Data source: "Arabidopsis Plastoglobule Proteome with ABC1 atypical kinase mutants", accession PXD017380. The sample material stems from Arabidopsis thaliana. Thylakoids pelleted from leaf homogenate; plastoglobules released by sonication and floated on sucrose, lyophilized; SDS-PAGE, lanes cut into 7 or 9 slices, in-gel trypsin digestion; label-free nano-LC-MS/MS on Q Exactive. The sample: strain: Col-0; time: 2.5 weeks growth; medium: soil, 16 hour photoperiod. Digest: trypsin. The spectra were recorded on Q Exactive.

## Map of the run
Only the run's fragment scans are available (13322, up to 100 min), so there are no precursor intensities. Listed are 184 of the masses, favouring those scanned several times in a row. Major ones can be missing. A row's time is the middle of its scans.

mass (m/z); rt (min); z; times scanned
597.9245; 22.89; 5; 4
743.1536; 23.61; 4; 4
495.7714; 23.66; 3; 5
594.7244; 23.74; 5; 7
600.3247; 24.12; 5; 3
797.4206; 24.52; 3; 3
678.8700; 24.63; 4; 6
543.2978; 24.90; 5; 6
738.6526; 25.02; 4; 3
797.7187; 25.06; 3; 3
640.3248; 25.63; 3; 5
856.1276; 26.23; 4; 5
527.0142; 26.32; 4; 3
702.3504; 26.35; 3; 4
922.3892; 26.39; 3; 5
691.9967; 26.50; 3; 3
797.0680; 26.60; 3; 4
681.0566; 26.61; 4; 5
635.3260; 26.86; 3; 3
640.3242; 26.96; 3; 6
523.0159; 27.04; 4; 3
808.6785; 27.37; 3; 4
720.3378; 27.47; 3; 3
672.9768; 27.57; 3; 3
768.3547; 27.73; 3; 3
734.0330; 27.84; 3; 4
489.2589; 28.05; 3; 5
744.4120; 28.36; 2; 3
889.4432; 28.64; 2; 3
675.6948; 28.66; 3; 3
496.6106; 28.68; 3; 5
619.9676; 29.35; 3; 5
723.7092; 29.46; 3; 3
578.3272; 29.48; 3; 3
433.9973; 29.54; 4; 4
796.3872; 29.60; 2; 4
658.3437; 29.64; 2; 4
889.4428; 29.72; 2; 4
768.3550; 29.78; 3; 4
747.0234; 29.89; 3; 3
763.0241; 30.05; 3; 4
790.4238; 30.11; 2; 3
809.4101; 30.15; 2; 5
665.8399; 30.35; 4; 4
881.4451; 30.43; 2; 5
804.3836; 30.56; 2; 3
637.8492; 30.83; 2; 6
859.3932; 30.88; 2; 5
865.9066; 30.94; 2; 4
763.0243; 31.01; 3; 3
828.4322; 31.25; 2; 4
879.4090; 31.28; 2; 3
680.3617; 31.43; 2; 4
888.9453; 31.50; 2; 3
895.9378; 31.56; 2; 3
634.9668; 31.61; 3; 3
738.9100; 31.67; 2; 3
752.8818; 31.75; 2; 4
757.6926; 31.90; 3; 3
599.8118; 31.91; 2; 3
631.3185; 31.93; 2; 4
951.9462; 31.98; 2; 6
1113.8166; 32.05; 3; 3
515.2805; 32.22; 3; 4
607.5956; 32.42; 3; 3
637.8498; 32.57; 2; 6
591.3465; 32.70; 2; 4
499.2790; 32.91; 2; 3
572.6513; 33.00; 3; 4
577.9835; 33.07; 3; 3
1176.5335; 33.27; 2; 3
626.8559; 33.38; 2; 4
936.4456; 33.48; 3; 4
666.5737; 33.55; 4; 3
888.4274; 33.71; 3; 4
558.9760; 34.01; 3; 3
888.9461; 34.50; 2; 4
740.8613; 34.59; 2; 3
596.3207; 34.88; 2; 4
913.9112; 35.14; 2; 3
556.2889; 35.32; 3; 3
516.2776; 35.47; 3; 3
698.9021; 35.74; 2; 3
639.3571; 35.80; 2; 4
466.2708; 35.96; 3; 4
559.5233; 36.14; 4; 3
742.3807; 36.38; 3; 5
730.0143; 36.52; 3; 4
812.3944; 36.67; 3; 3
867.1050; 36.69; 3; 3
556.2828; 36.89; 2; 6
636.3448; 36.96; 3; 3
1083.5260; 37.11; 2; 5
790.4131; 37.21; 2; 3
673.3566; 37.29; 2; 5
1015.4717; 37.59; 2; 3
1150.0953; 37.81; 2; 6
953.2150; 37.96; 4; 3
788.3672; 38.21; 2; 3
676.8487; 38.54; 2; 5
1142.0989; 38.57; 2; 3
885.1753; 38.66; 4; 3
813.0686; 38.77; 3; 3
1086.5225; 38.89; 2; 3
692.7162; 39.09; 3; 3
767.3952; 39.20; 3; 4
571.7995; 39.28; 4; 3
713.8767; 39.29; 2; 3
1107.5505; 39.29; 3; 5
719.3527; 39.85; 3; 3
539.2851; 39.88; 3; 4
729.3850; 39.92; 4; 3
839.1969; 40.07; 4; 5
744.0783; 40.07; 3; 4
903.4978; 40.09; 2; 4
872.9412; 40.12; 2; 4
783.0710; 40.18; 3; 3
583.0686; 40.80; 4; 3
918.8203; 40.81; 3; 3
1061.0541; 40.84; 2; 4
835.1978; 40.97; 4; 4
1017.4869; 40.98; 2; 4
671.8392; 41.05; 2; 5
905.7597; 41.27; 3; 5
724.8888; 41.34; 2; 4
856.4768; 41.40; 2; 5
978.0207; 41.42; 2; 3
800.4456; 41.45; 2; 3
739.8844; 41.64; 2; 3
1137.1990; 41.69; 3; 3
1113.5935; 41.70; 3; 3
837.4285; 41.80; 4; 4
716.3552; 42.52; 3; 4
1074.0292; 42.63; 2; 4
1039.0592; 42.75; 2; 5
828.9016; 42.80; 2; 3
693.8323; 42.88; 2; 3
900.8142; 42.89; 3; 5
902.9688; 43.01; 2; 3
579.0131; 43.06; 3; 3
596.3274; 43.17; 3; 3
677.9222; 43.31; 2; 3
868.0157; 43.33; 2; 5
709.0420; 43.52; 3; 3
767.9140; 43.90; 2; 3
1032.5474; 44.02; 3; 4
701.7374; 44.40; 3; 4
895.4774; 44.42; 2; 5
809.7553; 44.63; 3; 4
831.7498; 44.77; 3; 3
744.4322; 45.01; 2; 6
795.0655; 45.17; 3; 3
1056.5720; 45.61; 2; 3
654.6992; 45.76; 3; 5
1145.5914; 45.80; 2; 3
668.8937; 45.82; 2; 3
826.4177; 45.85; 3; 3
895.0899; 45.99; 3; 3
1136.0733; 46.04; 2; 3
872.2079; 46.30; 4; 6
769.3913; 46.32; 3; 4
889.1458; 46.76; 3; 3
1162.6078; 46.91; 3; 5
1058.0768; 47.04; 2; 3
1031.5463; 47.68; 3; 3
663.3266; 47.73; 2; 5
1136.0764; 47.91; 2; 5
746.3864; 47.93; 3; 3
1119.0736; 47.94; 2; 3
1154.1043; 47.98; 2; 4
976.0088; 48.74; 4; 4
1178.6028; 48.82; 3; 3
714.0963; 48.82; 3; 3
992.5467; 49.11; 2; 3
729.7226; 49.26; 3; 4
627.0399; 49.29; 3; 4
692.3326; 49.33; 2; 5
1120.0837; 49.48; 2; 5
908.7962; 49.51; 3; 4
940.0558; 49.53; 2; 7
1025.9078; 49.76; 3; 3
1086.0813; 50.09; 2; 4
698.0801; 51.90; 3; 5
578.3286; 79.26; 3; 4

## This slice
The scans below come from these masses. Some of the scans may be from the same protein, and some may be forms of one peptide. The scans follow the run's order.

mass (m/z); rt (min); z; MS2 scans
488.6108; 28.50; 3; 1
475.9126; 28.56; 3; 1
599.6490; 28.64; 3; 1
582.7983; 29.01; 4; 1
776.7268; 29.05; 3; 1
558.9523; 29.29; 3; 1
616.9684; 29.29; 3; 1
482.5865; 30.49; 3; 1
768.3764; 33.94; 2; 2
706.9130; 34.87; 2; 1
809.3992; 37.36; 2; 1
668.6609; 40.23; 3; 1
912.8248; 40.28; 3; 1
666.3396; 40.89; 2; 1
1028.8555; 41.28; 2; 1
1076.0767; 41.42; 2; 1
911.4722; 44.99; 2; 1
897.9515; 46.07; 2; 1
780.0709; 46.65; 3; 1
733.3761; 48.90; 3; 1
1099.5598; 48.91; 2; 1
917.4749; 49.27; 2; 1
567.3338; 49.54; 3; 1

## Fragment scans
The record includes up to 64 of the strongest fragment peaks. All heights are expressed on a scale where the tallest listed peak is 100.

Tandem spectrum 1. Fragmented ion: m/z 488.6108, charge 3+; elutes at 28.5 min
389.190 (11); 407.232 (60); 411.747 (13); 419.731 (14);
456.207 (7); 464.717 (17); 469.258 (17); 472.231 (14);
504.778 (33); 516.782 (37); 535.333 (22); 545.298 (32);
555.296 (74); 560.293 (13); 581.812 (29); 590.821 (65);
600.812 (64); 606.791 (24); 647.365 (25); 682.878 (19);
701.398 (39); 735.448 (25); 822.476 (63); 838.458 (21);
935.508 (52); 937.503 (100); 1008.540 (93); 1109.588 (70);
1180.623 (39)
Annotated peaks: {"y_3": 407.232, "y_7^2": 411.747, "y_8^2": 469.258, "y_9^2": 504.778, "y_4": 535.333, "y_10^2": 555.296, "y_11-18^2": 581.812, "y_11^2": 590.821, "y_12^2": 647.365, "y_13^2": 682.878, "y_6": 735.448, "y_7": 822.476, "y_8": 937.503, "y_9": 1008.540, "y_10": 1109.588, "y_11": 1180.623}
Candidates:
  VALATADSSLKPYK, probability 0.99

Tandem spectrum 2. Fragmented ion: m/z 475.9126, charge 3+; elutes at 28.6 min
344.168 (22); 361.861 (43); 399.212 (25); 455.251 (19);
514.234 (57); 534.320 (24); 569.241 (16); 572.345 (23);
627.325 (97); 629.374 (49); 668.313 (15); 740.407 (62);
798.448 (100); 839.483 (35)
Annotated peaks: {"y_9^3": 361.861, "y_4": 514.234, "b_5-18": 569.241, "y_5": 627.325, "b_6-18": 668.313, "y_6": 740.407, "y_7": 839.483}
Candidates:
  QDVPM[Oxidation]VIISHDR, probability 0.90

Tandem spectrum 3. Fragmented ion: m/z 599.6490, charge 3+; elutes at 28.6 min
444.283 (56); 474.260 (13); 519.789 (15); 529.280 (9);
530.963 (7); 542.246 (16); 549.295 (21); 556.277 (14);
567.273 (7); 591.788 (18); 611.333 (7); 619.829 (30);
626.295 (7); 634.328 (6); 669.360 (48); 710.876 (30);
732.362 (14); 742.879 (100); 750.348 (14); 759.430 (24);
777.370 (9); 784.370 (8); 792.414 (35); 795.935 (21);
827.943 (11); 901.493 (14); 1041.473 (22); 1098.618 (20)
Annotated peaks: {"y_4": 444.283, "y_9^2": 519.789, "y_11^2": 619.829, "y_12^2": 669.360, "y_13-64^2": 710.876, "y_13^2": 742.879, "y_14^2": 792.414, "y_15-64^2": 795.935, "y_15^2": 827.943, "y_8": 901.493}
Candidates:
  AAAVM[Oxidation]VAEHEQSLPLSK, probability 0.99

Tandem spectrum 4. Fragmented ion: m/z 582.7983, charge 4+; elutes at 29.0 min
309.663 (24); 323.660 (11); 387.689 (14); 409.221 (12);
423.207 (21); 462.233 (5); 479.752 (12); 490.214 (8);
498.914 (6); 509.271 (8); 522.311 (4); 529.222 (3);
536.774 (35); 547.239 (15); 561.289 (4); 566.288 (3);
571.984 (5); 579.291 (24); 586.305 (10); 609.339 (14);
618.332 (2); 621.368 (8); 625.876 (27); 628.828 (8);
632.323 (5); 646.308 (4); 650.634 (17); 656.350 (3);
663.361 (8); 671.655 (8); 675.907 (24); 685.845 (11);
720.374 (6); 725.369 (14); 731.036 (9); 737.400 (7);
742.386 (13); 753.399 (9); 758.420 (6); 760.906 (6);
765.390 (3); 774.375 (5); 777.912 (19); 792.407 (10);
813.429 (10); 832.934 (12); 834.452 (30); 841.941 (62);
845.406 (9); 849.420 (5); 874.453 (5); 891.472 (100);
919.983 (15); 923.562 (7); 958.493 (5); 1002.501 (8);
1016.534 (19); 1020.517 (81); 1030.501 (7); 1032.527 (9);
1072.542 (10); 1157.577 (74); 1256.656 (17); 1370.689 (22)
Annotated peaks: {"b_7^2": 323.660, "b_9^2": 387.689, "y_3": 409.221, "b_10^2": 423.207, "b_11^2": 479.752, "b_5": 490.214, "b_16^3": 498.914, "y_4": 522.311, "b_6-18": 529.222, "b_12^2": 536.774, "b_6": 547.239, "y_10^2": 579.291, "b_13^2": 586.305, "y_5": 609.339, "y_11^2": 628.828, "b_7": 646.308, "y_12^2": 685.845, "y_6-17": 720.374, "y_22^3": 731.036, "y_6": 737.400, "y_13^2": 742.386, "b_9": 774.375, "y_14^2": 777.912, "y_15^2": 813.429, "y_16-18^2": 832.934, "y_7": 834.452, "y_16^2": 841.941, "b_10": 845.406, "y_8-17": 874.453, "y_8": 891.472, "y_18^2": 919.983, "b_11": 958.493, "y_9-18": 1002.501, "y_9": 1020.517, "b_12": 1072.542, "y_10": 1157.577, "y_11": 1256.656, "y_12": 1370.689}
Candidates:
  HGTGHGVGAALNVHEGPQSISFR, probability 0.99

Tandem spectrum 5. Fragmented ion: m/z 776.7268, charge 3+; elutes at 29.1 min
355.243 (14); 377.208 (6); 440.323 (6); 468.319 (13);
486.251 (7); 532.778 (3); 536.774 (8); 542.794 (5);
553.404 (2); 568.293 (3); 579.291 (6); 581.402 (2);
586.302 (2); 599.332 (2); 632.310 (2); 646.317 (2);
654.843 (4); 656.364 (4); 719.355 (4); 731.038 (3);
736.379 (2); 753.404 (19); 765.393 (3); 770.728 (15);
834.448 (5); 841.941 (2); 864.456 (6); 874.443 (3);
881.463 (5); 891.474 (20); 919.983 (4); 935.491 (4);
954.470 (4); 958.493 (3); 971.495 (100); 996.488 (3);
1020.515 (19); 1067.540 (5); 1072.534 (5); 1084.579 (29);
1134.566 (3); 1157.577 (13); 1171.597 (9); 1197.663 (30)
Same neutral mass as scan 4, at another charge and at about the same time. Recurring here: scan 4's y_7, y_8, y_9, y_10, y_10^2, y_16^2, y_18^2 and y_22^3.
Annotated peaks: {"b_12^2": 536.774, "y_10^2": 579.291, "b_13^2": 586.302, "b_7": 646.317, "b_14^2": 654.843, "b_15^2": 719.355, "y_22^3": 731.038, "p-18^3": 770.728, "y_7": 834.448, "y_16^2": 841.941, "y_8-17": 874.443, "y_8": 891.474, "y_18^2": 919.983, "b_11": 958.493, "y_9": 1020.515, "y_21^2": 1067.540, "b_12": 1072.534, "y_10": 1157.577, "b_13": 1171.597}
Candidates:
  HGTGHGVGAALNVHEGPQSISFR, probability 0.90
Apparently also in the isolation window: LGAIIIPNKEEAQR (2+, m/z 776.45): b_5 468.319, b_6 581.402, y_8 971.495, y_9 1084.579, y_10 1197.663

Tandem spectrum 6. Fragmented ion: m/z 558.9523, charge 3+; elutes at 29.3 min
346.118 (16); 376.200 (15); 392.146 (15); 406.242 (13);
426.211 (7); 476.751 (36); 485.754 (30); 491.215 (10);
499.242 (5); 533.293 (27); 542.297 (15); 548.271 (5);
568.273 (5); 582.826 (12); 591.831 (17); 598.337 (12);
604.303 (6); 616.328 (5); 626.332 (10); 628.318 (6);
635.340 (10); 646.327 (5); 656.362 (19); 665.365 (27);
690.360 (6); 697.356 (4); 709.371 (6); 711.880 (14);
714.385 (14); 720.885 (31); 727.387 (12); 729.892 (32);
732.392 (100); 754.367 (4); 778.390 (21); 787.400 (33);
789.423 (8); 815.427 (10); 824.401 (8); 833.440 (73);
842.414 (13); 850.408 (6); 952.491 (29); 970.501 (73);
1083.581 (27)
Annotated peaks: {"internal-DEF": 392.146, "y_9-18^2": 476.751, "y_9^2": 485.754, "internal-DEFV": 491.215, "y_10-18^2": 533.293, "y_10^2": 542.297, "y_11-18^2": 582.826, "y_11^2": 591.831, "y_6": 635.340, "y_12-18^2": 656.362, "y_12^2": 665.365, "y_7-18": 714.385, "y_13-18^2": 720.885, "y_13^2": 729.892, "y_7": 732.392, "y_14-18^2": 778.390, "y_14^2": 787.400, "y_8-18": 815.427, "b_7-18": 824.401, "y_8": 833.440, "b_7": 842.414, "y_9-18": 952.491, "y_9": 970.501, "y_10": 1083.581}
Candidates:
  TDEFVIHTPTQTASK, probability 0.99

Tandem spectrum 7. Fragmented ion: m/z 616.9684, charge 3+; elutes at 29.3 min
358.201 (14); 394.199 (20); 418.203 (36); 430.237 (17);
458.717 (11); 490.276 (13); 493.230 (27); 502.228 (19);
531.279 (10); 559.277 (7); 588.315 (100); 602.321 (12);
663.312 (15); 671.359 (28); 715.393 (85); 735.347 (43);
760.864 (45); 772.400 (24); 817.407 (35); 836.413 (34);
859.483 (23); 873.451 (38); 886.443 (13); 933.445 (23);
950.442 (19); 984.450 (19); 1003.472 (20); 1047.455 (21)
Annotated peaks: {"y_6^2": 358.201, "b_7^2": 394.199, "b_8^2": 458.717, "y_4": 490.276, "b_9-18^2": 493.230, "b_9^2": 502.228, "a_5": 531.279, "b_5": 559.277, "y_6": 715.393, "y_8": 933.445, "b_9": 1003.472}
Candidates:
  HVGHQIDESMPQFPAR, probability 0.90

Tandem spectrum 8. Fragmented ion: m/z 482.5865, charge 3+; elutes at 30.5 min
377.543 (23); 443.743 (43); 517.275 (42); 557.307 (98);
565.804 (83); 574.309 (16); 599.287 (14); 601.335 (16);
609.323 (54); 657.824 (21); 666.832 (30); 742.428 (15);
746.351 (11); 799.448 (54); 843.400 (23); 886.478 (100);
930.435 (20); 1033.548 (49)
Annotated peaks: {"y_9^2": 443.743, "y_10^2": 517.275, "y_5": 557.307, "y_11^2": 565.804, "y_12^2": 609.323, "y_13-18^2": 657.824, "y_13^2": 666.832, "y_7": 742.428, "y_8": 799.448, "y_9": 886.478, "y_10": 1033.548}
Candidates:
  LDSPFSGGKPGDLR, probability 0.99

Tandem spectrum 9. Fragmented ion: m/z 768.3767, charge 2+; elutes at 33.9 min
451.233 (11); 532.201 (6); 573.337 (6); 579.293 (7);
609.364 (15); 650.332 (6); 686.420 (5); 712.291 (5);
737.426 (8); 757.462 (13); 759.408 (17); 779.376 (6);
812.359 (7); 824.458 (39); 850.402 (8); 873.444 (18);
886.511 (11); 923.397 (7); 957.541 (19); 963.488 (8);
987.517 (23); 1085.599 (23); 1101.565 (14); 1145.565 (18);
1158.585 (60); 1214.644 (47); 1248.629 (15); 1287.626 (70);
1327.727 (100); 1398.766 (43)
Annotated peaks: {"b_5-17": 532.201, "y_5": 609.364, "b_6": 712.291, "y_6": 737.426, "y_7": 824.458, "y_8": 987.517, "y_9": 1101.565, "y_10": 1158.585, "y_11": 1287.626}
Candidates:
  TFEGNYSQYVISK, probability 0.99

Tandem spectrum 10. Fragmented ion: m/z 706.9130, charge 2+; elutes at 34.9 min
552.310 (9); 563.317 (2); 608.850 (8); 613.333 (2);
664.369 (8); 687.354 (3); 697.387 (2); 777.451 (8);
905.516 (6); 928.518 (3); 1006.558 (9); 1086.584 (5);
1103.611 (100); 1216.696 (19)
Annotated peaks: {"y_10^2": 552.310, "y_5": 563.317, "y_11^2": 608.850, "y_6": 664.369, "y_7": 777.451, "y_8": 905.516, "y_9": 1006.558, "y_10-17": 1086.584, "y_10": 1103.611, "y_11": 1216.696}
Candidates:
  PVLPTQLTSSTLR, probability 0.99

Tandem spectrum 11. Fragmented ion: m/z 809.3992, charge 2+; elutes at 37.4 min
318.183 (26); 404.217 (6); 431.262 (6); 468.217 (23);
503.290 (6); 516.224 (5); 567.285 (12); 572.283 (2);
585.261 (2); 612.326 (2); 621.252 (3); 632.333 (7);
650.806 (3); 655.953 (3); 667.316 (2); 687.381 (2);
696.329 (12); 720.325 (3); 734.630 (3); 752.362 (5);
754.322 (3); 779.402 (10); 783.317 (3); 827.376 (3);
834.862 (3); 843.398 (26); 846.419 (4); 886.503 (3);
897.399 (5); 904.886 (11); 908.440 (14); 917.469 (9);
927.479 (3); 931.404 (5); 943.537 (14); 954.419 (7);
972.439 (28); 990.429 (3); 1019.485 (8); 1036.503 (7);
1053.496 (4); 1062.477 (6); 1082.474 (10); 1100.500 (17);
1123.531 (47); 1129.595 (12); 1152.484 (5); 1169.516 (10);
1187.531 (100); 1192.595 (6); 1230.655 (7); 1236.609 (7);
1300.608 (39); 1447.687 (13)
Annotated peaks: {"b_3": 318.183, "y_4-64": 404.217, "b_4": 431.262, "y_4": 468.217, "y_5": 567.285, "y_10-18^2": 585.261, "y_6-64": 632.333, "y_11^2": 650.806, "y_6": 696.329, "y_7-64": 779.402, "y_7": 843.398, "y_8-64": 908.440, "y_8-18": 954.419, "y_8": 972.439, "y_9-64": 1036.503, "y_9": 1100.500, "y_10-64": 1123.531, "y_10-18": 1169.516, "y_10": 1187.531, "y_11": 1300.608, "y_12": 1447.687}
Candidates:
  VAFLSQEFEVSM[Oxidation]SK, probability 0.99

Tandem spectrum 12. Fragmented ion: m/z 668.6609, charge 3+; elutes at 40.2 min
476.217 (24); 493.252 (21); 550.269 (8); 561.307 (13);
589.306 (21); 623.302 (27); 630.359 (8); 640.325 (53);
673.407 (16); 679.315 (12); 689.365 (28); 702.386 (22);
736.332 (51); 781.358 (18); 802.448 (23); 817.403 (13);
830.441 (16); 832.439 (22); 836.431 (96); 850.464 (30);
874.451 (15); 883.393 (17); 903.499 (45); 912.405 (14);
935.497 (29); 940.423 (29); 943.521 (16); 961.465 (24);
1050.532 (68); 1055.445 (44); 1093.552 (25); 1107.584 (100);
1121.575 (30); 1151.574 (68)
Annotated peaks: {"b_4-17": 476.217, "b_4": 493.252, "y_4": 550.269, "b_5-17": 623.302, "b_5": 640.325, "y_5": 679.315, "y_6": 736.332, "b_7-18": 832.439, "b_7": 850.464, "y_7": 883.393, "y_8": 940.423, "y_9": 1055.445, "b_10": 1121.575}
Candidates:
  QHNIFPLVDGFGEYDPR, probability 0.99

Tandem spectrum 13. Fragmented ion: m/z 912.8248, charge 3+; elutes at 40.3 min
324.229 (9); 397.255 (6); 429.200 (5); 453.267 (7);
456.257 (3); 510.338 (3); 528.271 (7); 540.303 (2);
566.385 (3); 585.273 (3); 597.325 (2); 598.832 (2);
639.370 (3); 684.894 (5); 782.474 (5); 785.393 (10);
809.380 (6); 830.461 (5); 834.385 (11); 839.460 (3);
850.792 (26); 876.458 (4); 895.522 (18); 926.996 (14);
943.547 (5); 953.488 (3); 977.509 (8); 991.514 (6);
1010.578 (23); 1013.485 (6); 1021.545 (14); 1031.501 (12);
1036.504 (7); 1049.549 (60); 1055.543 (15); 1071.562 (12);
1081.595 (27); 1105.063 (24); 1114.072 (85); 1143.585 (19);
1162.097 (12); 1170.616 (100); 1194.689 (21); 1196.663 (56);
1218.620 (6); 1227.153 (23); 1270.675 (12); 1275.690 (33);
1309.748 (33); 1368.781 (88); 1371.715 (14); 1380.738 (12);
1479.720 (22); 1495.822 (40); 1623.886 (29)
Annotated peaks: {"internal-PLL": 324.229, "b_5": 510.338, "internal-PLLEGS": 597.325, "y_10^2": 598.832, "b_6": 639.370, "y_22^3": 850.792, "y_14^2": 876.458, "y_15^2": 926.996, "y_16^2": 977.509, "y_9": 1010.578, "y_18^2": 1049.549, "y_19-18^2": 1105.063, "y_19^2": 1114.072, "y_20-17^2": 1162.097, "y_20^2": 1170.616, "y_10": 1196.663, "y_21-17^2": 1218.620, "y_21^2": 1227.153, "y_22^2": 1275.690, "y_11": 1309.748, "y_12": 1495.822, "y_13": 1623.886}
Candidates:
  VSPLLEGSTTQQWLWNNTRPLAKP, probability 0.99

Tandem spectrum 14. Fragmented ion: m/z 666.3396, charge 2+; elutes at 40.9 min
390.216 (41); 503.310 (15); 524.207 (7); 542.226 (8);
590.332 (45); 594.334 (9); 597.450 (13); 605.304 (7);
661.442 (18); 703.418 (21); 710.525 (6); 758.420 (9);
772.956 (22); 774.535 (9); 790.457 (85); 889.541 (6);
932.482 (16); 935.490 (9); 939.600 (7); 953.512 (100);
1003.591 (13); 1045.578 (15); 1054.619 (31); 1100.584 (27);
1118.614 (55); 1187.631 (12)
Annotated peaks: {"y_3": 390.216, "b_5": 542.226, "y_5": 590.332, "y_6": 703.418, "y_7": 790.457, "y_8": 953.512, "y_9": 1100.584, "y_10": 1187.631}
Candidates:
  SGSFYSLSLWGK, probability 0.99

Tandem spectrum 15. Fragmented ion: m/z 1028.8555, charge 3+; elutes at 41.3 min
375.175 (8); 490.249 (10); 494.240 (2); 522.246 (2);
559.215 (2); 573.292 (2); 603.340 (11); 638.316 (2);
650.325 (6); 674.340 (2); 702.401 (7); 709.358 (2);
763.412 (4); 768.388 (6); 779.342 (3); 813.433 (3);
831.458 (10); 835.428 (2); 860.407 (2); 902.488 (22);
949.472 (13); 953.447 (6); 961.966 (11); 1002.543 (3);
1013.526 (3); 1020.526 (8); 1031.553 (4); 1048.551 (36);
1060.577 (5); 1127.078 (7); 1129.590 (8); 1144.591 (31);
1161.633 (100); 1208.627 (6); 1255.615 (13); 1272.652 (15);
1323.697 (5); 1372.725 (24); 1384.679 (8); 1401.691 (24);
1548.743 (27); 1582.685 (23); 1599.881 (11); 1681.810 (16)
Annotated peaks: {"y_4": 490.249, "y_5": 603.340, "y_6": 702.401, "b_14^2": 768.388, "internal-PNYFEQ": 779.342, "y_7-18": 813.433, "y_7": 831.458, "b_8": 835.428, "y_8": 902.488, "b_9": 949.472, "y_16-17^2": 953.447, "y_16^2": 961.966, "y_9-17": 1013.526, "b_10": 1048.551, "y_10": 1144.591, "b_11": 1161.633, "y_11-17": 1255.615, "y_11": 1272.652, "b_13": 1372.725, "y_12-17": 1384.679, "y_12": 1401.691, "y_13": 1548.743}
Candidates:
  GEVILGEHNVLPNYFEQNQAEVLDLDK at M+1, probability 0.99

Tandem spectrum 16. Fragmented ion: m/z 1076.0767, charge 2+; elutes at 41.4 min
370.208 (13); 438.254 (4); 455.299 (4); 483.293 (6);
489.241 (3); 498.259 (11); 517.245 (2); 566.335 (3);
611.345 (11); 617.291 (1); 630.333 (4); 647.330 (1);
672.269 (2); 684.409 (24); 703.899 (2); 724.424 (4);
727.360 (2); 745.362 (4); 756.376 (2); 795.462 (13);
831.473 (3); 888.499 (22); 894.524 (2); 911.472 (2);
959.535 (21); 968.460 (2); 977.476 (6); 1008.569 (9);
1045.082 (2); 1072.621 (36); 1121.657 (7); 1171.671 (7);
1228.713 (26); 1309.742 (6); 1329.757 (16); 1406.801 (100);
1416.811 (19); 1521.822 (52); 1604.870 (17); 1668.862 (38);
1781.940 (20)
Annotated peaks: {"b_4": 370.208, "a_5": 455.299, "b_5": 483.293, "internal-LLM[Oxidation]D": 489.241, "y_4": 498.259, "b_6-64": 566.335, "y_5": 611.345, "b_6": 630.333, "y_13^2": 703.899, "y_6": 724.424, "b_7": 745.362, "y_7": 795.462, "y_8": 894.524, "y_9": 1008.569, "y_10": 1121.657, "y_12": 1309.742, "y_13": 1406.801, "y_14": 1521.822, "y_15": 1668.862, "y_16": 1781.940}
Candidates:
  GAQLLM[Oxidation]DPSTLNVAIISTYK, probability 0.99
Apparently also in the isolation window: GLEEC[Carbamidomethyl]M[Oxidation]STGVLAGFPVVDVR (2+, m/z 1076.53): y_6 684.409, y_7 831.473, y_8 888.499, y_9 959.535, y_10 1072.621, y_12 1228.713, y_13 1329.757

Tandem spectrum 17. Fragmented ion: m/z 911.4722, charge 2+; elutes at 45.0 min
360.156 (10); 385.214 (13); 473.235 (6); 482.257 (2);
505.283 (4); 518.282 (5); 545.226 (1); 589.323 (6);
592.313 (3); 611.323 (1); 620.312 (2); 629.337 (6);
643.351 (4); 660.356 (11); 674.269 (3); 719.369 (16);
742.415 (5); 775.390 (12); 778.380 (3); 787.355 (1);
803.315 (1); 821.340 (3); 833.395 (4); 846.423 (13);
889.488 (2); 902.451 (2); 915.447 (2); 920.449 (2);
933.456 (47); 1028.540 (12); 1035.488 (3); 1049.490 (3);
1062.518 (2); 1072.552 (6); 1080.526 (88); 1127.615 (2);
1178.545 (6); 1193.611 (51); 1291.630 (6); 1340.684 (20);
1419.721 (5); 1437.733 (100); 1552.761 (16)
Annotated peaks: {"internal-DPF": 360.156, "b_4": 385.214, "b_5": 482.257, "internal-PFLF": 505.283, "y_4": 518.282, "y_5": 589.323, "internal-PFLFS": 592.313, "b_6-18": 611.323, "b_6": 629.337, "y_6": 660.356, "y_13^2": 719.369, "b_7": 742.415, "y_7": 775.390, "y_8": 846.423, "b_8": 889.488, "y_9-18": 915.447, "y_9": 933.456, "y_10-18": 1062.518, "y_10": 1080.526, "y_11": 1193.611, "y_12": 1340.684, "y_13-18": 1419.721, "y_13": 1437.733, "y_14": 1552.761}
Candidates:
  VGIDPFLFSADAAEELK, probability 0.99

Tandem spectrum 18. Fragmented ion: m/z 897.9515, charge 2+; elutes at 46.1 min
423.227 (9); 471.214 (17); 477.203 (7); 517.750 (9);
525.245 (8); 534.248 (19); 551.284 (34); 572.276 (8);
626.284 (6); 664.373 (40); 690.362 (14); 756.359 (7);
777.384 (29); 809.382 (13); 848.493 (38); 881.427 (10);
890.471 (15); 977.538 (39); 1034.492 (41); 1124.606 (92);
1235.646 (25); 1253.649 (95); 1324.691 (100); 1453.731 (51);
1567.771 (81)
Annotated peaks: {"y_3": 423.227, "internal-EAEF": 477.203, "y_4": 551.284, "y_5": 664.373, "y_7": 848.493, "y_8": 977.538, "y_9": 1124.606, "y_10-18": 1235.646, "y_10": 1253.649, "y_11": 1324.691, "y_12": 1453.731, "y_13": 1567.771}
Candidates:
  NLNEAEFEALLQEFK, probability 0.99

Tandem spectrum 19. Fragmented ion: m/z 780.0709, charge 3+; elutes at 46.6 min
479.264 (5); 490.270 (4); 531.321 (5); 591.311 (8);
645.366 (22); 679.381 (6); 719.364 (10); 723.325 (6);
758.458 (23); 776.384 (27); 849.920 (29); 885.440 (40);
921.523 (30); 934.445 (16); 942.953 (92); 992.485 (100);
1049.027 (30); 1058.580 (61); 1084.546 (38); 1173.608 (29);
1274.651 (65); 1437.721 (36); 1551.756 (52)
Annotated peaks: {"y_5": 531.321, "y_6": 645.366, "y_12^2": 719.364, "y_7": 758.458, "y_13^2": 776.384, "y_14^2": 849.920, "y_15^2": 885.440, "y_8": 921.523, "y_16-17^2": 934.445, "y_16^2": 942.953, "y_17^2": 992.485, "y_18^2": 1049.027, "y_9": 1058.580, "y_19^2": 1084.546, "y_10": 1173.608, "y_11": 1274.651, "y_12": 1437.721, "y_13": 1551.756}
Candidates:
  AVALVDAFNYTDHYLNSVLGR, probability 0.99

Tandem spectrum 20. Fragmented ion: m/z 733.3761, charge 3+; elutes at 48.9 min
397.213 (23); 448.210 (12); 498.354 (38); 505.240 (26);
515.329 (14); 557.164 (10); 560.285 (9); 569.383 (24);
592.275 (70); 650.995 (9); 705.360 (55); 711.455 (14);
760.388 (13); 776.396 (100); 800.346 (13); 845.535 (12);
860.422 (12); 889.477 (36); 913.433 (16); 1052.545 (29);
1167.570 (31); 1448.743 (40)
Annotated peaks: {"internal-PALD": 397.213, "y_5": 505.240, "y_6": 592.275, "y_7": 705.360, "y_8": 776.396, "y_9": 889.477, "y_10": 1052.545, "y_11": 1167.570, "y_14": 1448.743}
Candidates:
  DVLTSFSPALDYLALSTGDGR, probability 0.90

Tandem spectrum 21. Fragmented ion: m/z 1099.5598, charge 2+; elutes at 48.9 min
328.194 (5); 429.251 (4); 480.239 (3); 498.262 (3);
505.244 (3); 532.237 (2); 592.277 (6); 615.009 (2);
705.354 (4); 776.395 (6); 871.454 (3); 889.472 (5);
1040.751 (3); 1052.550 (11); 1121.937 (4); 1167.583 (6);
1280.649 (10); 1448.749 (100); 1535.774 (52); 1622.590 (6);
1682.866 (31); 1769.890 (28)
Same neutral mass as scan 20, at another charge and at about the same time. Shared peaks include that scan's y_5, y_6, y_7, y_8, y_9, y_10, y_11 and y_14.
Annotated peaks: {"b_3": 328.194, "b_5-18": 498.262, "y_5": 505.244, "y_6": 592.277, "y_7": 705.354, "y_8": 776.395, "y_9-18": 871.454, "y_9": 889.472, "y_10": 1052.550, "y_11": 1167.583, "y_12": 1280.649, "y_14": 1448.749, "y_15": 1535.774, "y_16": 1682.866, "y_17": 1769.890}
Candidates:
  DVLTSFSPALDYLALSTGDGR, probability 0.99

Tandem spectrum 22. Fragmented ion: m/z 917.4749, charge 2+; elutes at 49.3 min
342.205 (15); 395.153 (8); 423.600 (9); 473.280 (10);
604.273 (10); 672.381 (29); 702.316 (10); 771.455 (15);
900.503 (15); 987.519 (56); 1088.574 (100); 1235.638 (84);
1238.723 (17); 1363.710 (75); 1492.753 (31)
Annotated peaks: {"b_3": 342.205, "y_4": 473.280, "y_6": 672.381, "y_7": 771.455, "y_8": 900.503, "y_9": 987.519, "y_10": 1088.574, "y_11": 1235.638, "y_12": 1363.710, "y_13": 1492.753}
Candidates:
  DLLEQFTSEVAQLQGR, probability 0.99

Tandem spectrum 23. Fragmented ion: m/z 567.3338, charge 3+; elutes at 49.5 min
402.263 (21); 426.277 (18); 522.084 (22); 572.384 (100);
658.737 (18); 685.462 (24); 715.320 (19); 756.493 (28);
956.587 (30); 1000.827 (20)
Annotated peaks: {"y_4": 402.263, "y_6": 572.384, "y_7": 685.462, "y_8": 756.493, "y_10": 956.587}
Candidates:
  GGIGFQAIAEALGLAAIK, probability 0.90

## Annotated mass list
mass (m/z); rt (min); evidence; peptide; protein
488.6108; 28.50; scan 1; VALATADSSLKPYK; Small-subunit processome Utp12 domain-containing protein (A0A178UCI2)
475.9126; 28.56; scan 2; QDVPM[Oxidation]VIISHDR; ABCF5 (or a close relative)
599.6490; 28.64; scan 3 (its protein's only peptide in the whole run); AAAVM[Oxidation]VAEHEQSLPLSK; LON2 (rests on one peptide)
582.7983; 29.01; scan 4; HGTGHGVGAALNVHEGPQSISFR; APP2
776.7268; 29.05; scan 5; HGTGHGVGAALNVHEGPQSISFR; APP2
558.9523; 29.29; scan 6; TDEFVIHTPTQTASK; ACX1
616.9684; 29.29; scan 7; HVGHQIDESMPQFPAR; MRL1
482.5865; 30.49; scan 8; LDSPFSGGKPGDLR; MRL1
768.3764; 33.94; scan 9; TFEGNYSQYVISK; ABCF5
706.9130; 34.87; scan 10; PVLPTQLTSSTLR; ACX3 (or a close relative)
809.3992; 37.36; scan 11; VAFLSQEFEVSM[Oxidation]SK; ABCF5
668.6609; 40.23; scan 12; QHNIFPLVDGFGEYDPR; MRL1
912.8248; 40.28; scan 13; VSPLLEGSTTQQWLWNNTRPLAKP; APP2
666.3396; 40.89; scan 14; SGSFYSLSLWGK; ndhF
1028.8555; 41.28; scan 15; GEVILGEHNVLPNYFEQNQAEVLDLDK at M+1; ABCF5
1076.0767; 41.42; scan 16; GAQLLM[Oxidation]DPSTLNVAIISTYK; APP2
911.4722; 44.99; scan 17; VGIDPFLFSADAAEELK; APP2
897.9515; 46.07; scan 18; NLNEAEFEALLQEFK; CRD1
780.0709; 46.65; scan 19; AVALVDAFNYTDHYLNSVLGR; ACX1
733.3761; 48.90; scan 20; DVLTSFSPALDYLALSTGDGR; Small-subunit processome Utp12 domain-containing protein (A0A178UCI2)
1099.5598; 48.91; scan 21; DVLTSFSPALDYLALSTGDGR; Small-subunit processome Utp12 domain-containing protein (A0A178UCI2)
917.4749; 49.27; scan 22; DLLEQFTSEVAQLQGR; ACX3
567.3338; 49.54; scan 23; GGIGFQAIAEALGLAAIK; KEA2

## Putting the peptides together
- Scans 1, 20 and 21: 2 peptides of Small-subunit processome Utp12 domain-containing protein (AXX17_At5g10940, A0A178UCI2). These scans cover residues 8-28 and 290-303 of its 688 residues.
- Scans 2, 9, 11 and 15: 4 peptides of ABC transporter F family member 5 (ABCF5, Q9LV93). These scans cover residues 163-176, 305-316, 336-348 and 479-505 of its 692 residues. 1 of the peptides could also come from a close relative.
- Scans 4, 5, 13, 16 and 17: 4 peptides of Aminopeptidase P2 (APP2, Q8RY11). These scans cover residues 187-203, 346-365, 576-598 and 687-710 of its 710 residues.
- Scans 6 and 19: 2 peptides of Peroxisomal acyl-coenzyme A oxidase 1 (ACX1, O65202). These scans cover residues 159-173 and 600-620 of its 664 residues.
- Scans 7, 8 and 12: 3 peptides of Pentatricopeptide repeat-containing protein MRL1, chloroplastic (MRL1, Q0WLC6). These scans cover residues 374-389, 912-928 and 1051-1064 of its 1089 residues.
- Scans 10 and 22: 2 peptides of Acyl-coenzyme A oxidase 3, peroxisomal (ACX3, P0CZ23). These scans cover residues 509-521 and 536-551 of its 675 residues. 1 of the peptides could also come from a close relative.